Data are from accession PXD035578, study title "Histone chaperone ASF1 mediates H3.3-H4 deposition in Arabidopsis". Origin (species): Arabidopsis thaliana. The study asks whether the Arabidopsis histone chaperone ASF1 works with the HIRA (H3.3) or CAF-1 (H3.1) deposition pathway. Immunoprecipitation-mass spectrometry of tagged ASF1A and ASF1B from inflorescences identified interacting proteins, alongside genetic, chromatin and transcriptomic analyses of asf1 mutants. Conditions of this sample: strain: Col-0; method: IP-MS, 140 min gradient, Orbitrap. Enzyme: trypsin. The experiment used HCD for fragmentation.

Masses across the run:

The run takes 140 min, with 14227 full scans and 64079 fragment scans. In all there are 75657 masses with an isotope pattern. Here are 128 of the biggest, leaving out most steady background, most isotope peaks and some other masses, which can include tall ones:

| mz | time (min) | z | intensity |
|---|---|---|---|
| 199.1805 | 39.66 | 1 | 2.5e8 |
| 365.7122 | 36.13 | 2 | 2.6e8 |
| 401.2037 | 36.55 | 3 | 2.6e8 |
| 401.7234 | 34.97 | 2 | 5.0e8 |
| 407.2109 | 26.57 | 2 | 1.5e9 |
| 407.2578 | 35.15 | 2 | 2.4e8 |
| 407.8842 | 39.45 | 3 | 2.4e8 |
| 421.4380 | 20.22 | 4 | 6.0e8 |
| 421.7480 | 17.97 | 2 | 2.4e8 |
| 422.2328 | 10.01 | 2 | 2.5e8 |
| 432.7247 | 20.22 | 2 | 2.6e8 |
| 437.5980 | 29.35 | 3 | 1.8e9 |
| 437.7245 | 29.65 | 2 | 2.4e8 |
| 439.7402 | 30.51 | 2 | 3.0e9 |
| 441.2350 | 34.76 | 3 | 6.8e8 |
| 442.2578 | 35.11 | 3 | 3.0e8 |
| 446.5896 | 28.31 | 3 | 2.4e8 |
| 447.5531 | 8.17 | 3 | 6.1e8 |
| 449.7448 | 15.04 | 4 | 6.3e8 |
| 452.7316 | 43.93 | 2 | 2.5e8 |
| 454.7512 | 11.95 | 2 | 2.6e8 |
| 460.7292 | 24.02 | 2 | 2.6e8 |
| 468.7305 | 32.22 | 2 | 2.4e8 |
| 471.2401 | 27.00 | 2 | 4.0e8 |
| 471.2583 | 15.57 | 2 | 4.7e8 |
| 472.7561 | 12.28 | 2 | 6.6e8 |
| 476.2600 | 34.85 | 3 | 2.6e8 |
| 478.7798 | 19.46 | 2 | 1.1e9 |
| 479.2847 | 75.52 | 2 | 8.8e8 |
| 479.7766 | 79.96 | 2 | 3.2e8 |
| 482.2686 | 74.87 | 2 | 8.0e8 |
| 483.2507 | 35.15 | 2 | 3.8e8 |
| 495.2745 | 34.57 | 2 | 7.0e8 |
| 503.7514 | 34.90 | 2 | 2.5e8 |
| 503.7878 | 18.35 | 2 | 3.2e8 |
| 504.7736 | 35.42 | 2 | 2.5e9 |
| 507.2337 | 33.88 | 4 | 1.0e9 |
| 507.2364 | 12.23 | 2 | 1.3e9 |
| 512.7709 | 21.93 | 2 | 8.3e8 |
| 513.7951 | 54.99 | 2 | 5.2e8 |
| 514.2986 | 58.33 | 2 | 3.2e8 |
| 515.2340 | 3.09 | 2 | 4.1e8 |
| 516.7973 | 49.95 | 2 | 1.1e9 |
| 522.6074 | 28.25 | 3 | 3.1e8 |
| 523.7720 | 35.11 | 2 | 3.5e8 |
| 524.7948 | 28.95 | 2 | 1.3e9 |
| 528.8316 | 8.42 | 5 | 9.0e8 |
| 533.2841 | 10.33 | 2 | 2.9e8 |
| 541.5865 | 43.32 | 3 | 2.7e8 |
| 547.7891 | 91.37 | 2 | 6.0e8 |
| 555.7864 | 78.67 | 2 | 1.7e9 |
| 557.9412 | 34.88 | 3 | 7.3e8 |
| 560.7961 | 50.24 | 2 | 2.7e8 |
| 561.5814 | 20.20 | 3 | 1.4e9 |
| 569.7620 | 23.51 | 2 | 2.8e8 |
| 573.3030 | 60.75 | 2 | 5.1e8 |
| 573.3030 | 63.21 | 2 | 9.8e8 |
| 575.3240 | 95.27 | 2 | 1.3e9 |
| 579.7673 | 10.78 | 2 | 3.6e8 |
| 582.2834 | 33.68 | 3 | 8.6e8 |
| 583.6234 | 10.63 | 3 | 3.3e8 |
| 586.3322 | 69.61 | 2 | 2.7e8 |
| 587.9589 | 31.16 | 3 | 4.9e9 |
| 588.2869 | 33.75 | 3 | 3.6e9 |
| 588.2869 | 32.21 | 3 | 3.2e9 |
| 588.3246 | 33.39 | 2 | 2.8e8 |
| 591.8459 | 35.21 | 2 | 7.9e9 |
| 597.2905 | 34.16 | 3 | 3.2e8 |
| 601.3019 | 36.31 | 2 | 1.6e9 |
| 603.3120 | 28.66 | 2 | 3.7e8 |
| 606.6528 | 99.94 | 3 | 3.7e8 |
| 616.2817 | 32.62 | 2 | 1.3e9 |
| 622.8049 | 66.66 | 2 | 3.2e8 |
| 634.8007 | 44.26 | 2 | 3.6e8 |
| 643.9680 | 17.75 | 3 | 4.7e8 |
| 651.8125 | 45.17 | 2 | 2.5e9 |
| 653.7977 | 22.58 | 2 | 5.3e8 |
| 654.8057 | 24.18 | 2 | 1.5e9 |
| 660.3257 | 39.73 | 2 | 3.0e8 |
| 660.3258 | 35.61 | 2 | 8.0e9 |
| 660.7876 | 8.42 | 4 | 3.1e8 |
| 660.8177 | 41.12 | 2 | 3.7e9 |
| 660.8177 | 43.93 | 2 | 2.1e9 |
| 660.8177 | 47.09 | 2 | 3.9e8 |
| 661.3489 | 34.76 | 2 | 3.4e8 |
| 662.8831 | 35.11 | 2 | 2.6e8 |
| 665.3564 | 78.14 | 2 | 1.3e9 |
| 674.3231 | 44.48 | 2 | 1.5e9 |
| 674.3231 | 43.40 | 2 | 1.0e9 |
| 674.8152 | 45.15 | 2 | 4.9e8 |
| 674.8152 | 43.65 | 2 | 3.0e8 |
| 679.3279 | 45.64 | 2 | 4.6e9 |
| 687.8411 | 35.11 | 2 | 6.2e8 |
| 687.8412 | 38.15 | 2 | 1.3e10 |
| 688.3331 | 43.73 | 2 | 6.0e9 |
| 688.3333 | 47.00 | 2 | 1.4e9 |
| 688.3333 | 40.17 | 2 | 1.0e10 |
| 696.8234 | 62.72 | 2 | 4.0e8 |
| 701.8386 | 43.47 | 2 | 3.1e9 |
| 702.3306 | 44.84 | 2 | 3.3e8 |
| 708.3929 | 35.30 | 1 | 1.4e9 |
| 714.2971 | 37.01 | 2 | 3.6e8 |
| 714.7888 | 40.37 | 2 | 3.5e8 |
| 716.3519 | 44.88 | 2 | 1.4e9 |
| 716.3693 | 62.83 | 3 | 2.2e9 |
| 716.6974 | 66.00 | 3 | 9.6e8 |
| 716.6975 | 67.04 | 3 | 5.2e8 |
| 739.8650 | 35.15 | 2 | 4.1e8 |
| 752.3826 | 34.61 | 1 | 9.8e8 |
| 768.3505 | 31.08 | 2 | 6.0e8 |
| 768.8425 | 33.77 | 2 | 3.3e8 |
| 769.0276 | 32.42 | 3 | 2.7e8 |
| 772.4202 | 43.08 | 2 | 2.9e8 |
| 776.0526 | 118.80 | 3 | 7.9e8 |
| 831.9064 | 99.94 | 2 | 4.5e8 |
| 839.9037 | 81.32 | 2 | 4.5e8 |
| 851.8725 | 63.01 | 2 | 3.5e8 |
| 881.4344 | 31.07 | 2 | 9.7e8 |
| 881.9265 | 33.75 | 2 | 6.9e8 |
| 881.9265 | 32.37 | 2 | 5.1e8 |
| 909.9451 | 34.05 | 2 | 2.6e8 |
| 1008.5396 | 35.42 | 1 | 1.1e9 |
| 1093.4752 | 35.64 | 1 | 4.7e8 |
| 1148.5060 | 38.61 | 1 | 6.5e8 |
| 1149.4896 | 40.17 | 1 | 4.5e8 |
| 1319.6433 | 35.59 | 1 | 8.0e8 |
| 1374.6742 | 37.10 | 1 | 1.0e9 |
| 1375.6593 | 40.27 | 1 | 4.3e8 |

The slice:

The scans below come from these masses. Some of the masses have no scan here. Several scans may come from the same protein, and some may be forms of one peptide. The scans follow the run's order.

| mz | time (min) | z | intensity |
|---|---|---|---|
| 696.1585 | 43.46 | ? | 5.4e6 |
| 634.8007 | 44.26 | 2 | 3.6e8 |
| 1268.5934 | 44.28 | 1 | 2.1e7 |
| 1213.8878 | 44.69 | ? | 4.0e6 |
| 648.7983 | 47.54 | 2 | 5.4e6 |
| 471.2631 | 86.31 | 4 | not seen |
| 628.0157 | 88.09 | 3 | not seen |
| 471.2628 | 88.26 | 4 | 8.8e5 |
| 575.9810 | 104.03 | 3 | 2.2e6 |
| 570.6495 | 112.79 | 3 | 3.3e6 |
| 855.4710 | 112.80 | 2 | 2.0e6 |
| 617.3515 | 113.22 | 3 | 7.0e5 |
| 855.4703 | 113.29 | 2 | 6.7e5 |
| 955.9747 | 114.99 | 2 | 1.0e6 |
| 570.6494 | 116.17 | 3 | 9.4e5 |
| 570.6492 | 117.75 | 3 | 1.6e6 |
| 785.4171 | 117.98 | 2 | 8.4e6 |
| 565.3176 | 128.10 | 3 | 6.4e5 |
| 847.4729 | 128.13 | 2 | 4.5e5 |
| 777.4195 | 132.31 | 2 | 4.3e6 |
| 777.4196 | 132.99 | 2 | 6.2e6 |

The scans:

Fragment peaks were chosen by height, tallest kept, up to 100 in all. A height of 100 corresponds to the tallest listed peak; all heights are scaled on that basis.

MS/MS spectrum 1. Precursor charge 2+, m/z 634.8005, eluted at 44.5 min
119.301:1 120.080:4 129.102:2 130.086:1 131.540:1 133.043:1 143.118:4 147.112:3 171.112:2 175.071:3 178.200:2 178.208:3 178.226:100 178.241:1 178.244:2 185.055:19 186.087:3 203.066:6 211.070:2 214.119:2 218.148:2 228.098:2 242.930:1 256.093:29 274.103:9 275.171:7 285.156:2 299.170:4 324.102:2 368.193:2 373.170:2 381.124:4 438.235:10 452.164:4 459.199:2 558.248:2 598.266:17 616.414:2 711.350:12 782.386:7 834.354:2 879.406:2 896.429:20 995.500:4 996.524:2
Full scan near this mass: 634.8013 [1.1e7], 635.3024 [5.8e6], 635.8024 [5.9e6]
Proposed sequence: DSAVNAIC[Carbamidomethyl]YGAK, probability 99%
Protein: H/ACA ribonucleoprotein complex subunit 4 (CBF5, Q9LD90)
Ions assigned: b_3-H2O 256.093, y_8 896.429, b_2-H2O 185.055, y_5 598.266, y_6 711.350, y_4 438.235, b_3 274.103, y_3 275.171, y_7 782.386, b_2 203.066, internal C[Carbamidomethyl]YG 381.124, y_9 995.500, internal NAI 299.170, internal AV-CO 143.118, a_2 175.071, internal NA 186.087, y_1 147.112, internal C[Carbamidomethyl]Y 324.102, b_4 373.170, internal VN 214.119, internal AVN 285.156, y_1-H2O 129.102, b_6 558.248, internal NAIC[Carbamidomethyl] 459.199, internal AV 171.112, y_8-NH3 879.406, y_2 218.148, y_1-NH3 130.086, immonium C(cam) 133.043

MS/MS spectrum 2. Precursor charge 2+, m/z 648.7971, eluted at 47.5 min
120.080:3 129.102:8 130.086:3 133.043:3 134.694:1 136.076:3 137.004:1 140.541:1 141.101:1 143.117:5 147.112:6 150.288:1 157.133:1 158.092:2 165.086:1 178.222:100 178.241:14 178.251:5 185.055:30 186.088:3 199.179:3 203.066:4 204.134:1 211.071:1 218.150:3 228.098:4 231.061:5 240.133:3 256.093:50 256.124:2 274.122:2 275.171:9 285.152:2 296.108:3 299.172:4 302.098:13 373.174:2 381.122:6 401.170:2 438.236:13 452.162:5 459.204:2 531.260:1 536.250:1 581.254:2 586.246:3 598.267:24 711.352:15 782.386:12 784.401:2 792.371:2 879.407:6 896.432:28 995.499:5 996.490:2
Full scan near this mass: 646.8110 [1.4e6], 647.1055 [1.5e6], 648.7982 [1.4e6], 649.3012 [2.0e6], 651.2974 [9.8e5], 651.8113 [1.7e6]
Proposed sequence: [Formyl]-DSAVNAIC[Carbamidomethyl]YGAK, probability 45%; DS[Formyl]AVNAIC[Carbamidomethyl]YGAK, probability 40%
Positional isomers that this scan does not fully resolve.
Protein: H/ACA ribonucleoprotein complex subunit 4 (CBF5, Q9LD90)
Ions assigned (top candidate): y_8 896.432, y_5 598.267, y_6 711.352, b_3 302.098, y_4 438.236, y_7 782.386, y_3 275.171, y_1-H2O 129.102, internal C[Carbamidomethyl]YG 381.122, y_1 147.112, y_8-NH3 879.407, b_2 231.061, internal C[Carbamidomethyl]YGA 452.162, y_9 995.499, internal NAI 299.172, a_2 203.066, immonium Y 136.076, y_1-NH3 130.086, y_2 218.150, immonium C(cam) 133.043, b_6 586.246, internal NAIC[Carbamidomethyl] 459.204, a_4 373.174, b_4 401.170

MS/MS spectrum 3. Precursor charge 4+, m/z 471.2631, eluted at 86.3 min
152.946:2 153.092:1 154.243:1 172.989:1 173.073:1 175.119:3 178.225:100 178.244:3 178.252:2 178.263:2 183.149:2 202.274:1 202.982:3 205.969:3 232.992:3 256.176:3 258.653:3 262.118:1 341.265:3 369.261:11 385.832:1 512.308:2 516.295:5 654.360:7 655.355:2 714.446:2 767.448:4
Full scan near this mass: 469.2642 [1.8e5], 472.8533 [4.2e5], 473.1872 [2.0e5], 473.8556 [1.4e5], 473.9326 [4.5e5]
Proposed sequence: RVIM[Oxidation]PLEM[Oxidation]ILTSYKR, probability 90%
Protein: H/ACA ribonucleoprotein complex subunit 4 (CBF5, Q9LD90)
Ions assigned: b_3 369.261, y_5 654.360, b_4 516.295, y_6 767.448, a_3 341.265, b_4^2 258.653, b_2 256.176, y_1 175.119

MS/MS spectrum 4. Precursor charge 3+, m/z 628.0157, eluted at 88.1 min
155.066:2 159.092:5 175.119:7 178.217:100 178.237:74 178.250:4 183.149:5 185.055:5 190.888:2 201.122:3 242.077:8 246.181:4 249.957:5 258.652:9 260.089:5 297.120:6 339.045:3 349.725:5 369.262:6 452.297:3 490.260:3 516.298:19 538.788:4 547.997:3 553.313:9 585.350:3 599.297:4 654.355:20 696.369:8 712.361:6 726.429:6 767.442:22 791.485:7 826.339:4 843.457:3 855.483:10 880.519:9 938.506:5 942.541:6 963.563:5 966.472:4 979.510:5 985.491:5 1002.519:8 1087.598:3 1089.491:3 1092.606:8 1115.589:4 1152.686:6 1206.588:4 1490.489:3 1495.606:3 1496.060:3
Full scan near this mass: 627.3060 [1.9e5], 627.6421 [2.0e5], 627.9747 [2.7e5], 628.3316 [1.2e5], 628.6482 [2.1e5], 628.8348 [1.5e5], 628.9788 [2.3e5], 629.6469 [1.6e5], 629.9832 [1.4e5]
Same neutral mass as scan 3, in a different charge state, but 2 min later. Shared peaks include that scan's b_3, b_4, b_4^2, y_1, y_5 and y_6.
Proposed sequence: RVIM[Oxidation]PLEM[Oxidation]ILTSYKR, probability 99%
Protein: H/ACA ribonucleoprotein complex subunit 4 (CBF5, Q9LD90)
Ions assigned: y_6 767.442, y_5 654.355, b_4 516.298, b_7 855.483, b_4^2 258.652, y_7 880.519, y_4 553.313, b_8 1002.519, y_9-CH4SO 1092.606, y_1 175.119, b_3 369.262, b_6 726.429, y_8-CH4SO 963.563, b_8-NH3 985.491, b_9 1115.589, a_9 1087.598, b_4-CH4SO 452.297

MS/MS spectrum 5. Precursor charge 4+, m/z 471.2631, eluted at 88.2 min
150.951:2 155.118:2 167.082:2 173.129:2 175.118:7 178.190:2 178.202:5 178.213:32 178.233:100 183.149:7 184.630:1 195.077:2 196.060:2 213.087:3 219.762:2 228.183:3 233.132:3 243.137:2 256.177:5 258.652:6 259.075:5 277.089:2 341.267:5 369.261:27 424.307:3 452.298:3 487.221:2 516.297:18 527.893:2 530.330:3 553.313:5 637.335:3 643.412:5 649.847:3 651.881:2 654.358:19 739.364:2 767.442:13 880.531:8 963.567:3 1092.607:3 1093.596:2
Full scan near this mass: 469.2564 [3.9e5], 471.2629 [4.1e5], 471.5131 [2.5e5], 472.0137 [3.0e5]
Same precursor as scan 3, but 2 min later. The peaks in common include scan 3's b_2, b_3, b_4, b_4^2, y_1, y_5 and y_6.
Proposed sequence: RVIM[Oxidation]PLEM[Oxidation]ILTSYKR, probability 99%
Protein: H/ACA ribonucleoprotein complex subunit 4 (CBF5, Q9LD90)
Ions assigned: b_3 369.261, y_5 654.358, b_4 516.297, y_6 767.442, y_7 880.531, y_1 175.118, b_4^2 258.652, y_4 553.313, b_2 256.177, a_3 341.267, y_9-CH4SO 1092.607, b_4-CH4SO 452.298, a_2 228.183, y_5-NH3 637.335, y_8-CH4SO 963.567, internal M[Oxidation]PLE 487.221

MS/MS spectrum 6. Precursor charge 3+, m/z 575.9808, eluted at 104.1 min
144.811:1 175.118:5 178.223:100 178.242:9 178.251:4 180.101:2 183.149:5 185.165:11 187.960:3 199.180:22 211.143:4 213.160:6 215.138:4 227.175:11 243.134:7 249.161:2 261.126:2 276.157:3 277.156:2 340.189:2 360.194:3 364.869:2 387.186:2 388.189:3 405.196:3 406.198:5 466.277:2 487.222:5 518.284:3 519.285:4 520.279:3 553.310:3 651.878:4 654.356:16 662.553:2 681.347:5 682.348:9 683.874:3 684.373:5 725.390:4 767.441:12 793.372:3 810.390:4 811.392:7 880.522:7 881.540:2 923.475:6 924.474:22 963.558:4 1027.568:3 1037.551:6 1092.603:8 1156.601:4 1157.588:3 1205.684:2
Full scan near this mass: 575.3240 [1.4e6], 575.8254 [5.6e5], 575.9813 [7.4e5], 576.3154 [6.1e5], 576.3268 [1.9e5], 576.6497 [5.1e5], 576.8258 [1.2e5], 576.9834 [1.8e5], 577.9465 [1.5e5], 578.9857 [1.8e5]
Against scan 3, the neutral mass is about 156.10 Da lighter. Recurring here: scan 3's y_1, y_5 and y_6. Shifted by that mass: that scan's b_3 to 213.160 (b_2 here), b_4 to 360.194 (b_3 here).
Proposed sequence: VIM[Oxidation]PLEM[Oxidation]ILTSYKR, probability 99%
Protein: H/ACA ribonucleoprotein complex subunit 4 (CBF5, Q9LD90)
Ions assigned: y_5 654.356, y_6 767.441, a_2 185.165, y_9-CH4SO 1092.603, y_7 880.522, b_2 213.160, internal M[Oxidation]PLE 487.222, y_1 175.118, y_8-CH4SO 963.558, y_11-CH4SO^2 651.878, y_9 1156.601, y_8 1027.568, y_4 553.310, b_3 360.194, y_11^2 683.874, y_4^2 277.156, internal PLE 340.189, y_3 466.277, y_10-CH4SO 1205.684
Likely co-fragmented peptide: LLLEYLEEK (2+, m/z 575.32): b_2 227.175, y_2 276.157, y_3 405.196, y_4 518.284, y_5 681.347, y_6 810.390, y_7 923.475

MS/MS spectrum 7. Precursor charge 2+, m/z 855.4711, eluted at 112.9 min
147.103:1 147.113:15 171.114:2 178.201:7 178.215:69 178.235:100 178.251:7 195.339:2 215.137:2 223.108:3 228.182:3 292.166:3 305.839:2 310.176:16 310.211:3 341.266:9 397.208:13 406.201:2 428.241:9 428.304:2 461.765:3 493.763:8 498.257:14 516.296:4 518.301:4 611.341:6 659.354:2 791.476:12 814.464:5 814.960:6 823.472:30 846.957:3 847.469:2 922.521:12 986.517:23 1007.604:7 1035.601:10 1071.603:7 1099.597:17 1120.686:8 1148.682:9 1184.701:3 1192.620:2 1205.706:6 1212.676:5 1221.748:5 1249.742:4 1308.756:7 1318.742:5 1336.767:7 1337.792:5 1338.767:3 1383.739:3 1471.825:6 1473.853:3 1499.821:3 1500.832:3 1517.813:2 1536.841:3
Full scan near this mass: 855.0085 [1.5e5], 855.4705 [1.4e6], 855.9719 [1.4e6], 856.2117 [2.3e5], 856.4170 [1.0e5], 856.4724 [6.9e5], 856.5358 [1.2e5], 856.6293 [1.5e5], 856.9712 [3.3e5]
Proposed sequence: RVIM[Oxidation]PLEMILTSYK, probability 95%
Protein: H/ACA ribonucleoprotein complex subunit 4 (CBF5, Q9LD90)
Ions assigned: precursor-CH4SO^2 823.472, b_8 986.517, b_9 1099.597, y_2 310.176, y_1 147.113, y_4 498.257, y_3 397.208, b_8-CH4SO 922.521, b_7-CH4SO 791.476, b_9-CH4SO 1035.601, b_10-CH4SO 1148.682, b_7^2 428.241, a_3 341.266, b_8^2 493.763, a_9 1071.603, b_12-CH4SO 1336.767, y_5 611.341, b_10 1212.676, b_4 516.296, precursor-NH3^2 846.957, b_13-CH4SO M+1 1500.832, a_2 228.182, y_2-H2O 292.166, b_12-NH3 1383.739, b_13-CH4SO 1499.821

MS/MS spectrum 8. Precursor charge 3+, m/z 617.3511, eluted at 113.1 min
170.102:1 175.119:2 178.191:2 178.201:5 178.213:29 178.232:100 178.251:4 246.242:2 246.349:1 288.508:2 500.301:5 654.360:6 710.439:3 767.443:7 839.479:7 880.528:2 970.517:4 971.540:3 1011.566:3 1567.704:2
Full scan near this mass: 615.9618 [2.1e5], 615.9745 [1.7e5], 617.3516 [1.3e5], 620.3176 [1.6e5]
Against scan 3, the neutral mass is about 31.99 Da lighter. Shared peaks include scan 3's y_1, y_5 and y_6.
Proposed sequence: RVIMPLEMILTSYKR, probability 99%
Protein: H/ACA ribonucleoprotein complex subunit 4 (CBF5, Q9LD90)
Ions assigned: b_7 839.479, y_6 767.443, y_5 654.360, b_4 500.301, b_8 970.517, b_6 710.439, y_8 1011.566, y_7 880.528, y_1 175.119

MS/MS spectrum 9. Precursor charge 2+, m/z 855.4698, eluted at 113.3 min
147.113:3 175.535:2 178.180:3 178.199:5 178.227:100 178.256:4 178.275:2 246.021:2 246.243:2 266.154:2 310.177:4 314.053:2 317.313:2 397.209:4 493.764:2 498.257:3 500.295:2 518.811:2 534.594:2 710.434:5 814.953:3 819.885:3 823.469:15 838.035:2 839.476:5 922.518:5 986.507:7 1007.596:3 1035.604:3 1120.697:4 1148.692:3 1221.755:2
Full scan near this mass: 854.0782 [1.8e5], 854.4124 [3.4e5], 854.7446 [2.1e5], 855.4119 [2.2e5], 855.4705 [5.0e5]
The same precursor as scan 7 and at about the same time. A modification may sit on another residue here, which would move the fragments between the two sites. Recurring here: that scan's b_8, b_8^2, y_1, y_2, y_3 and y_4.
Proposed sequence: RVIMPLEM[Oxidation]ILTSYK, probability 99%
Protein: H/ACA ribonucleoprotein complex subunit 4 (CBF5, Q9LD90)
Ions assigned: precursor-CH4SO^2 823.469, b_8 986.507, b_8-CH4SO 922.518, b_6 710.434, b_7 839.476, y_3 397.209, y_2 310.177, y_4 498.257, b_9-CH4SO 1035.604, y_1 147.113, b_10-CH4SO 1148.692, b_4 500.295, b_8^2 493.764

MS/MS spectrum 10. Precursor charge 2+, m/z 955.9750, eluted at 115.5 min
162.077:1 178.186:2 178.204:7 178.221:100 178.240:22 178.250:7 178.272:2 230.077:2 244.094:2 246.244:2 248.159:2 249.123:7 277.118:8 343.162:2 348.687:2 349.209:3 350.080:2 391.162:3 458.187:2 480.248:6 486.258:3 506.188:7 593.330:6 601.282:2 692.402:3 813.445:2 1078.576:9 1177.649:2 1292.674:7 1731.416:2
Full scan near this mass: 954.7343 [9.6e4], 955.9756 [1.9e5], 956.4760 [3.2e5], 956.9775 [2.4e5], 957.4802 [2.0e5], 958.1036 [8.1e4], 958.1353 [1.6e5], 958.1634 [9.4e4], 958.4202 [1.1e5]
Proposed sequence: FENDIDVGTEVVLMTTK, probability 99%
Protein: H/ACA ribonucleoprotein complex subunit 4 (CBF5, Q9LD90)
Ions assigned: y_10 1078.576, b_2 277.118, b_4 506.188, y_12 1292.674, a_2 249.123, y_4 480.248, y_5 593.330, y_3 349.209, b_3 391.162, y_6 692.402, internal NDI 343.162, internal NDID 458.187, y_11 1177.649, y_2 248.159

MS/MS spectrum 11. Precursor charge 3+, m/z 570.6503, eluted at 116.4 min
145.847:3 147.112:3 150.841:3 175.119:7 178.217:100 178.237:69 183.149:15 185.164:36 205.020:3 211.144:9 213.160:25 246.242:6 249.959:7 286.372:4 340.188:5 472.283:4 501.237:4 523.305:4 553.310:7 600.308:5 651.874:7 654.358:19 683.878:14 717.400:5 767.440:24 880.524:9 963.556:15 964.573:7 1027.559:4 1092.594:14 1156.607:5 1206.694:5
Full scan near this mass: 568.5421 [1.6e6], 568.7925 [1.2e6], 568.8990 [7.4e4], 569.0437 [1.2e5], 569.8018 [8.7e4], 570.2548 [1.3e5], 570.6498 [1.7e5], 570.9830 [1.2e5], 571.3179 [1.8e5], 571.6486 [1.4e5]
Compared with scan 6, the neutral mass is about 15.99 Da lighter. The peaks in common include that scan's y_1, y_4, y_5, y_6, y_7, y_8, y_9 and y_11^2.
Proposed sequence: VIMPLEM[Oxidation]ILTSYKR, probability 99%
Protein: H/ACA ribonucleoprotein complex subunit 4 (CBF5, Q9LD90)
Ions assigned: a_2 185.164, b_2 213.160, y_6 767.440, y_5 654.358, y_8-CH4SO 963.556, y_11^2 683.878, y_7 880.524, y_4 553.310, y_11-CH4SO^2 651.874, y_1 175.119, y_9 1156.607, internal PLEM[Oxidation]I 600.308, internal PLE 340.188, y_8 1027.559

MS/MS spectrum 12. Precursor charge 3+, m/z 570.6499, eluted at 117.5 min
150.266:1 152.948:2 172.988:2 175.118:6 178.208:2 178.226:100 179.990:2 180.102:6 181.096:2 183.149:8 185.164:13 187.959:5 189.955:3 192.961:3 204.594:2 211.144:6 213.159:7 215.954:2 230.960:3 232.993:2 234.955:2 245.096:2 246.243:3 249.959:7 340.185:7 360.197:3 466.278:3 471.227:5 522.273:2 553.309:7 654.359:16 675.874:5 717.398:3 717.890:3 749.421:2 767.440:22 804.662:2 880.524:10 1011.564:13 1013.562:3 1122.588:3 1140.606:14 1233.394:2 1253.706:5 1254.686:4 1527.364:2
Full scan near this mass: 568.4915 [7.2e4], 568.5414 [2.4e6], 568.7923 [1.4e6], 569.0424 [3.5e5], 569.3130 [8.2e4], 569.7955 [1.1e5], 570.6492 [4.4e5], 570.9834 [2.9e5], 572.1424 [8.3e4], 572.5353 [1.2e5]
Same precursor as scan 11. A modification may sit on another residue here, which would move the fragments between the two sites. Shared peaks include that scan's b_2, y_1, y_4, y_5, y_6 and y_7.
Proposed sequence: VIM[Oxidation]PLEMILTSYKR, probability 99%
Protein: H/ACA ribonucleoprotein complex subunit 4 (CBF5, Q9LD90)
Ions assigned: y_6 767.440, y_5 654.359, y_9 1140.606, a_2 185.164, y_8 1011.564, y_7 880.524, y_4 553.309, internal PLE 340.185, b_2 213.159, y_1 175.118, y_11^2 675.874, internal PLEM 471.227, y_3 466.278, y_9-H2O 1122.588, b_3 360.197, y_6-H2O 749.421

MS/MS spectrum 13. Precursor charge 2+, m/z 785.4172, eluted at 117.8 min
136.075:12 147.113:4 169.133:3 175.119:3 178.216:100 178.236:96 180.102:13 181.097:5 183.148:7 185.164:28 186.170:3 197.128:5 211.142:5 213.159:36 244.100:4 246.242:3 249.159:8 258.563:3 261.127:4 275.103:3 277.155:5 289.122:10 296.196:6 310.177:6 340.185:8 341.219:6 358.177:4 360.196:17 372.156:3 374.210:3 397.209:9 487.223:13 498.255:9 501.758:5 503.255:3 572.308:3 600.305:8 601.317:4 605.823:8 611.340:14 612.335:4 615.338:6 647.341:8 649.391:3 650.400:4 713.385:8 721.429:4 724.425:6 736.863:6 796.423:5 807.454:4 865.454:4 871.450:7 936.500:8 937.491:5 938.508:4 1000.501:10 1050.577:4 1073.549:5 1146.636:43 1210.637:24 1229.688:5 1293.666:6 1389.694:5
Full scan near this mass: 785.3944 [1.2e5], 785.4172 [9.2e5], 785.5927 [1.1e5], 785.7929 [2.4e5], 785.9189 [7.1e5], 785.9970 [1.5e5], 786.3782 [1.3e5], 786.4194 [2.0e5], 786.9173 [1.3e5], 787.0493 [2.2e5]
Relative to scan 9, the neutral mass is about 140.11 Da lighter. Recurring here: that scan's y_1, y_2, y_3 and y_4. Shifted by that mass: that scan's b_4 to 360.196 (b_3 here).
Proposed sequence: VIM[Oxidation]PLEM[Oxidation]ILTSYK, probability 99%
Protein: H/ACA ribonucleoprotein complex subunit 4 (CBF5, Q9LD90)
Ions assigned: y_10-CH4SO 1146.636, b_2 213.159, a_2 185.164, y_10 1210.637, b_3 360.196, y_5 611.340, internal M[Oxidation]PLE 487.223, immonium Y 136.075, y_8 1000.501, y_4 498.255, y_3 397.209, y_8-CH4SO 936.500, y_10^2 605.823, internal PLEM[Oxidation]I 600.305, internal PLE 340.185, y_7 871.450, y_6 724.425, b_3-CH4SO 296.196, y_2 310.177, y_1 147.113, internal IM[Oxidation]P 358.177, internal M[Oxidation]IL 374.210, internal LEM[Oxidation]I 503.255

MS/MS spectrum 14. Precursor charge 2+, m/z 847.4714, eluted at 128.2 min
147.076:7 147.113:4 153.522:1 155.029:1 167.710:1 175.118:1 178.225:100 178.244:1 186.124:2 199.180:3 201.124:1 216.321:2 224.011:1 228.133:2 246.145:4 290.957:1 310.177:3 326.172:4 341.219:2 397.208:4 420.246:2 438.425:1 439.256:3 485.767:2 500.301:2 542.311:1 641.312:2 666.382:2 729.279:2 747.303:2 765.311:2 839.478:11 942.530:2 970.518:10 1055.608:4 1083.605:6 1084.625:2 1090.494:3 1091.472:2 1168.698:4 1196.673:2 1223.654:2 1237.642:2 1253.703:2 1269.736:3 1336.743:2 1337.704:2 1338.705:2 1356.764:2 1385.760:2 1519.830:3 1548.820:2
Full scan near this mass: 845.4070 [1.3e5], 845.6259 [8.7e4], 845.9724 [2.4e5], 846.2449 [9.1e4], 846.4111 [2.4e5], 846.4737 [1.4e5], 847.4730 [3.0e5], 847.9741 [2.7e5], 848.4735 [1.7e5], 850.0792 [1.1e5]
Relative to scan 9, this peptide measures about 16.00 Da lighter. The peaks in common include that scan's b_4, b_7, y_1, y_2 and y_3. Shifted by that mass, divided by the ion's charge: that scan's b_8 to 970.518, b_8^2 to 485.767.
Proposed sequence: RVIMPLEMILTSYK, probability 99%
Protein: H/ACA ribonucleoprotein complex subunit 4 (CBF5, Q9LD90)
Ions assigned: b_7 839.478, b_8 970.518, b_9 1083.605, y_3 397.208, a_9 1055.608, a_10 1168.698, y_1 147.113, y_2 310.177, y_13-H2O 1519.830, b_7^2 420.246, b_10 1196.673, b_4 500.301, b_8^2 485.767, a_8 942.530, b_9^2 542.311

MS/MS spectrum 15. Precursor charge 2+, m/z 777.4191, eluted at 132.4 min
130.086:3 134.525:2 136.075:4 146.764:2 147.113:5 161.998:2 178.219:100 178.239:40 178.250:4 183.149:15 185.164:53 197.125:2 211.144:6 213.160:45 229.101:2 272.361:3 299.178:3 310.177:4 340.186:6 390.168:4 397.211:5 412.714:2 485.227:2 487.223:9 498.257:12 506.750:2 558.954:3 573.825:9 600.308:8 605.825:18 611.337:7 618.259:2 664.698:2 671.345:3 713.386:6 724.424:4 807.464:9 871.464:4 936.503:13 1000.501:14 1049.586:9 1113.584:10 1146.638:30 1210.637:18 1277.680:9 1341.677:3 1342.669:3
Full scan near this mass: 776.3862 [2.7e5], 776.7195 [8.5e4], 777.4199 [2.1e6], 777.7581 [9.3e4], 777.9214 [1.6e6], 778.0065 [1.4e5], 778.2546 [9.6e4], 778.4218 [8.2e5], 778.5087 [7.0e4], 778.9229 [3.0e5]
Compared with scan 13, this peptide measures about 16.00 Da lighter. The peaks in common include scan 13's y_3, y_4, y_5, y_6, y_7, y_8, y_10 and y_10^2.
Proposed sequence: VIMPLEM[Oxidation]ILTSYK, probability 99%
Protein: H/ACA ribonucleoprotein complex subunit 4 (CBF5, Q9LD90)
Ions assigned: a_2 185.164, b_2 213.160, y_10-CH4SO 1146.638, y_10 1210.637, y_10^2 605.825, internal PL-CO 183.149, y_8 1000.501, y_8-CH4SO 936.503, y_4 498.257, y_9 1113.584, y_11-CH4SO 1277.680, internal PLEM[Oxidation] 487.223, y_10-CH4SO^2 573.825, y_7-CH4SO 807.464, y_9-CH4SO 1049.586, internal PLEM[Oxidation]I 600.308, y_5 611.337, internal PLEM[Oxidation]IL 713.386, internal PL 211.144, internal PLE 340.186, y_3 397.211, y_1 147.113, y_7 871.464, immonium Y 136.075, y_6 724.424, internal LEM[Oxidation] 390.168, y_2 310.177, y_11 M+1 1342.669, y_11^2 671.345, y_1-NH3 130.086, y_11 1341.677, internal MP 229.101

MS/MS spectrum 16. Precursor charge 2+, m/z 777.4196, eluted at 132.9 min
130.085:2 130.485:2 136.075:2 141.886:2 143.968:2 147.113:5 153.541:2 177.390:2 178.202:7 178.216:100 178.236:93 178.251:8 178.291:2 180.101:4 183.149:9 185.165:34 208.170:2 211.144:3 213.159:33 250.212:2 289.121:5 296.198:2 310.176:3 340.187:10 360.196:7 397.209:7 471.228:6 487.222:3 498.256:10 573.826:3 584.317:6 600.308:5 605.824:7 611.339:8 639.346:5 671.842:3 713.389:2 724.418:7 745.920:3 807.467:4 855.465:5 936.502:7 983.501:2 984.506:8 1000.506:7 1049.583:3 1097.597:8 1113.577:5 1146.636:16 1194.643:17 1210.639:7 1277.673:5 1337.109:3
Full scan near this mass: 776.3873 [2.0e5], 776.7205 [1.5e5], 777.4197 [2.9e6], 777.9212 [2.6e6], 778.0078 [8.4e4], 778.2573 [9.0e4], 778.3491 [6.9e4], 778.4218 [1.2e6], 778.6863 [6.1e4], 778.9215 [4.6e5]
Same precursor as scan 15 and at about the same time. A modification may sit on another residue here, which would move the fragments between the two sites. Shared peaks include scan 15's b_2, y_1, y_2, y_3, y_4, y_5 and y_6.
Proposed sequence: VIM[Oxidation]PLEMILTSYK, probability 98%
Protein: H/ACA ribonucleoprotein complex subunit 4 (CBF5, Q9LD90)
Ions assigned: a_2 185.165, b_2 213.159, y_10 1194.643, internal PLE 340.187, y_4 498.256, y_8 984.506, y_5 611.339, y_9 1097.597, y_6 724.418, b_3 360.196, y_3 397.209, internal PLEM 471.228, y_11-CH4SO 1277.673, y_1 147.113, y_7 855.465, y_2 310.176, internal M[Oxidation]PLE 487.222, b_3-CH4SO 296.198, immonium Y 136.075, y_1-NH3 130.085

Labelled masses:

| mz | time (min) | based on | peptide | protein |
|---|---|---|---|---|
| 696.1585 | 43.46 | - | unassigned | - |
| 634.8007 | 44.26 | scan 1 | DSAVNAIC[Carbamidomethyl]YGAK | CBF5 |
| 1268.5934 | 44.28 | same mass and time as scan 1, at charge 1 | DSAVNAIC[Carbamidomethyl]YGAK | CBF5 |
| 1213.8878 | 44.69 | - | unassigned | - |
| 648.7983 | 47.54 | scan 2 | [Formyl]-DSAVNAIC[Carbamidomethyl]YGAK (site uncertain) | CBF5 |
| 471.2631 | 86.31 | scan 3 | RVIM[Oxidation]PLEM[Oxidation]ILTSYKR | CBF5 |
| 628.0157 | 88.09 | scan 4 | RVIM[Oxidation]PLEM[Oxidation]ILTSYKR | CBF5 |
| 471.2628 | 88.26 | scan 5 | RVIM[Oxidation]PLEM[Oxidation]ILTSYKR | CBF5 |
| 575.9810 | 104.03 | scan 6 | VIM[Oxidation]PLEM[Oxidation]ILTSYKR | CBF5 |
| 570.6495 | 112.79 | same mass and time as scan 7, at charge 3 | RVIM[Oxidation]PLEMILTSYK | CBF5 |
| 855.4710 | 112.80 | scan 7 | RVIM[Oxidation]PLEMILTSYK | CBF5 |
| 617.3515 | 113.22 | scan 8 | RVIMPLEMILTSYKR | CBF5 |
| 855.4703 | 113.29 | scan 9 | RVIMPLEM[Oxidation]ILTSYK | CBF5 |
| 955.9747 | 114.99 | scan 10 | FENDIDVGTEVVLMTTK | CBF5 |
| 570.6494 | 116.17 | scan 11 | VIMPLEM[Oxidation]ILTSYKR | CBF5 |
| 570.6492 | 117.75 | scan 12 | VIM[Oxidation]PLEMILTSYKR | CBF5 |
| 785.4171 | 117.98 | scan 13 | VIM[Oxidation]PLEM[Oxidation]ILTSYK | CBF5 |
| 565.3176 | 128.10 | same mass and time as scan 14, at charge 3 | RVIMPLEMILTSYK | CBF5 |
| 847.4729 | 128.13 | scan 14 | RVIMPLEMILTSYK | CBF5 |
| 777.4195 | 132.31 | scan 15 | VIMPLEM[Oxidation]ILTSYK | CBF5 |
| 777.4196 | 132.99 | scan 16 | VIM[Oxidation]PLEMILTSYK | CBF5 |

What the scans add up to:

- Scans 1, 2, 3, 4, 5, 6, 7, 8, 9, 10, 11, 12, 13, 14, 15 and 16: 6 peptides of H/ACA ribonucleoprotein complex subunit 4 (CBF5, Q9LD90). These scans cover residues 275-289, 294-305 and 314-330 of its 565 residues.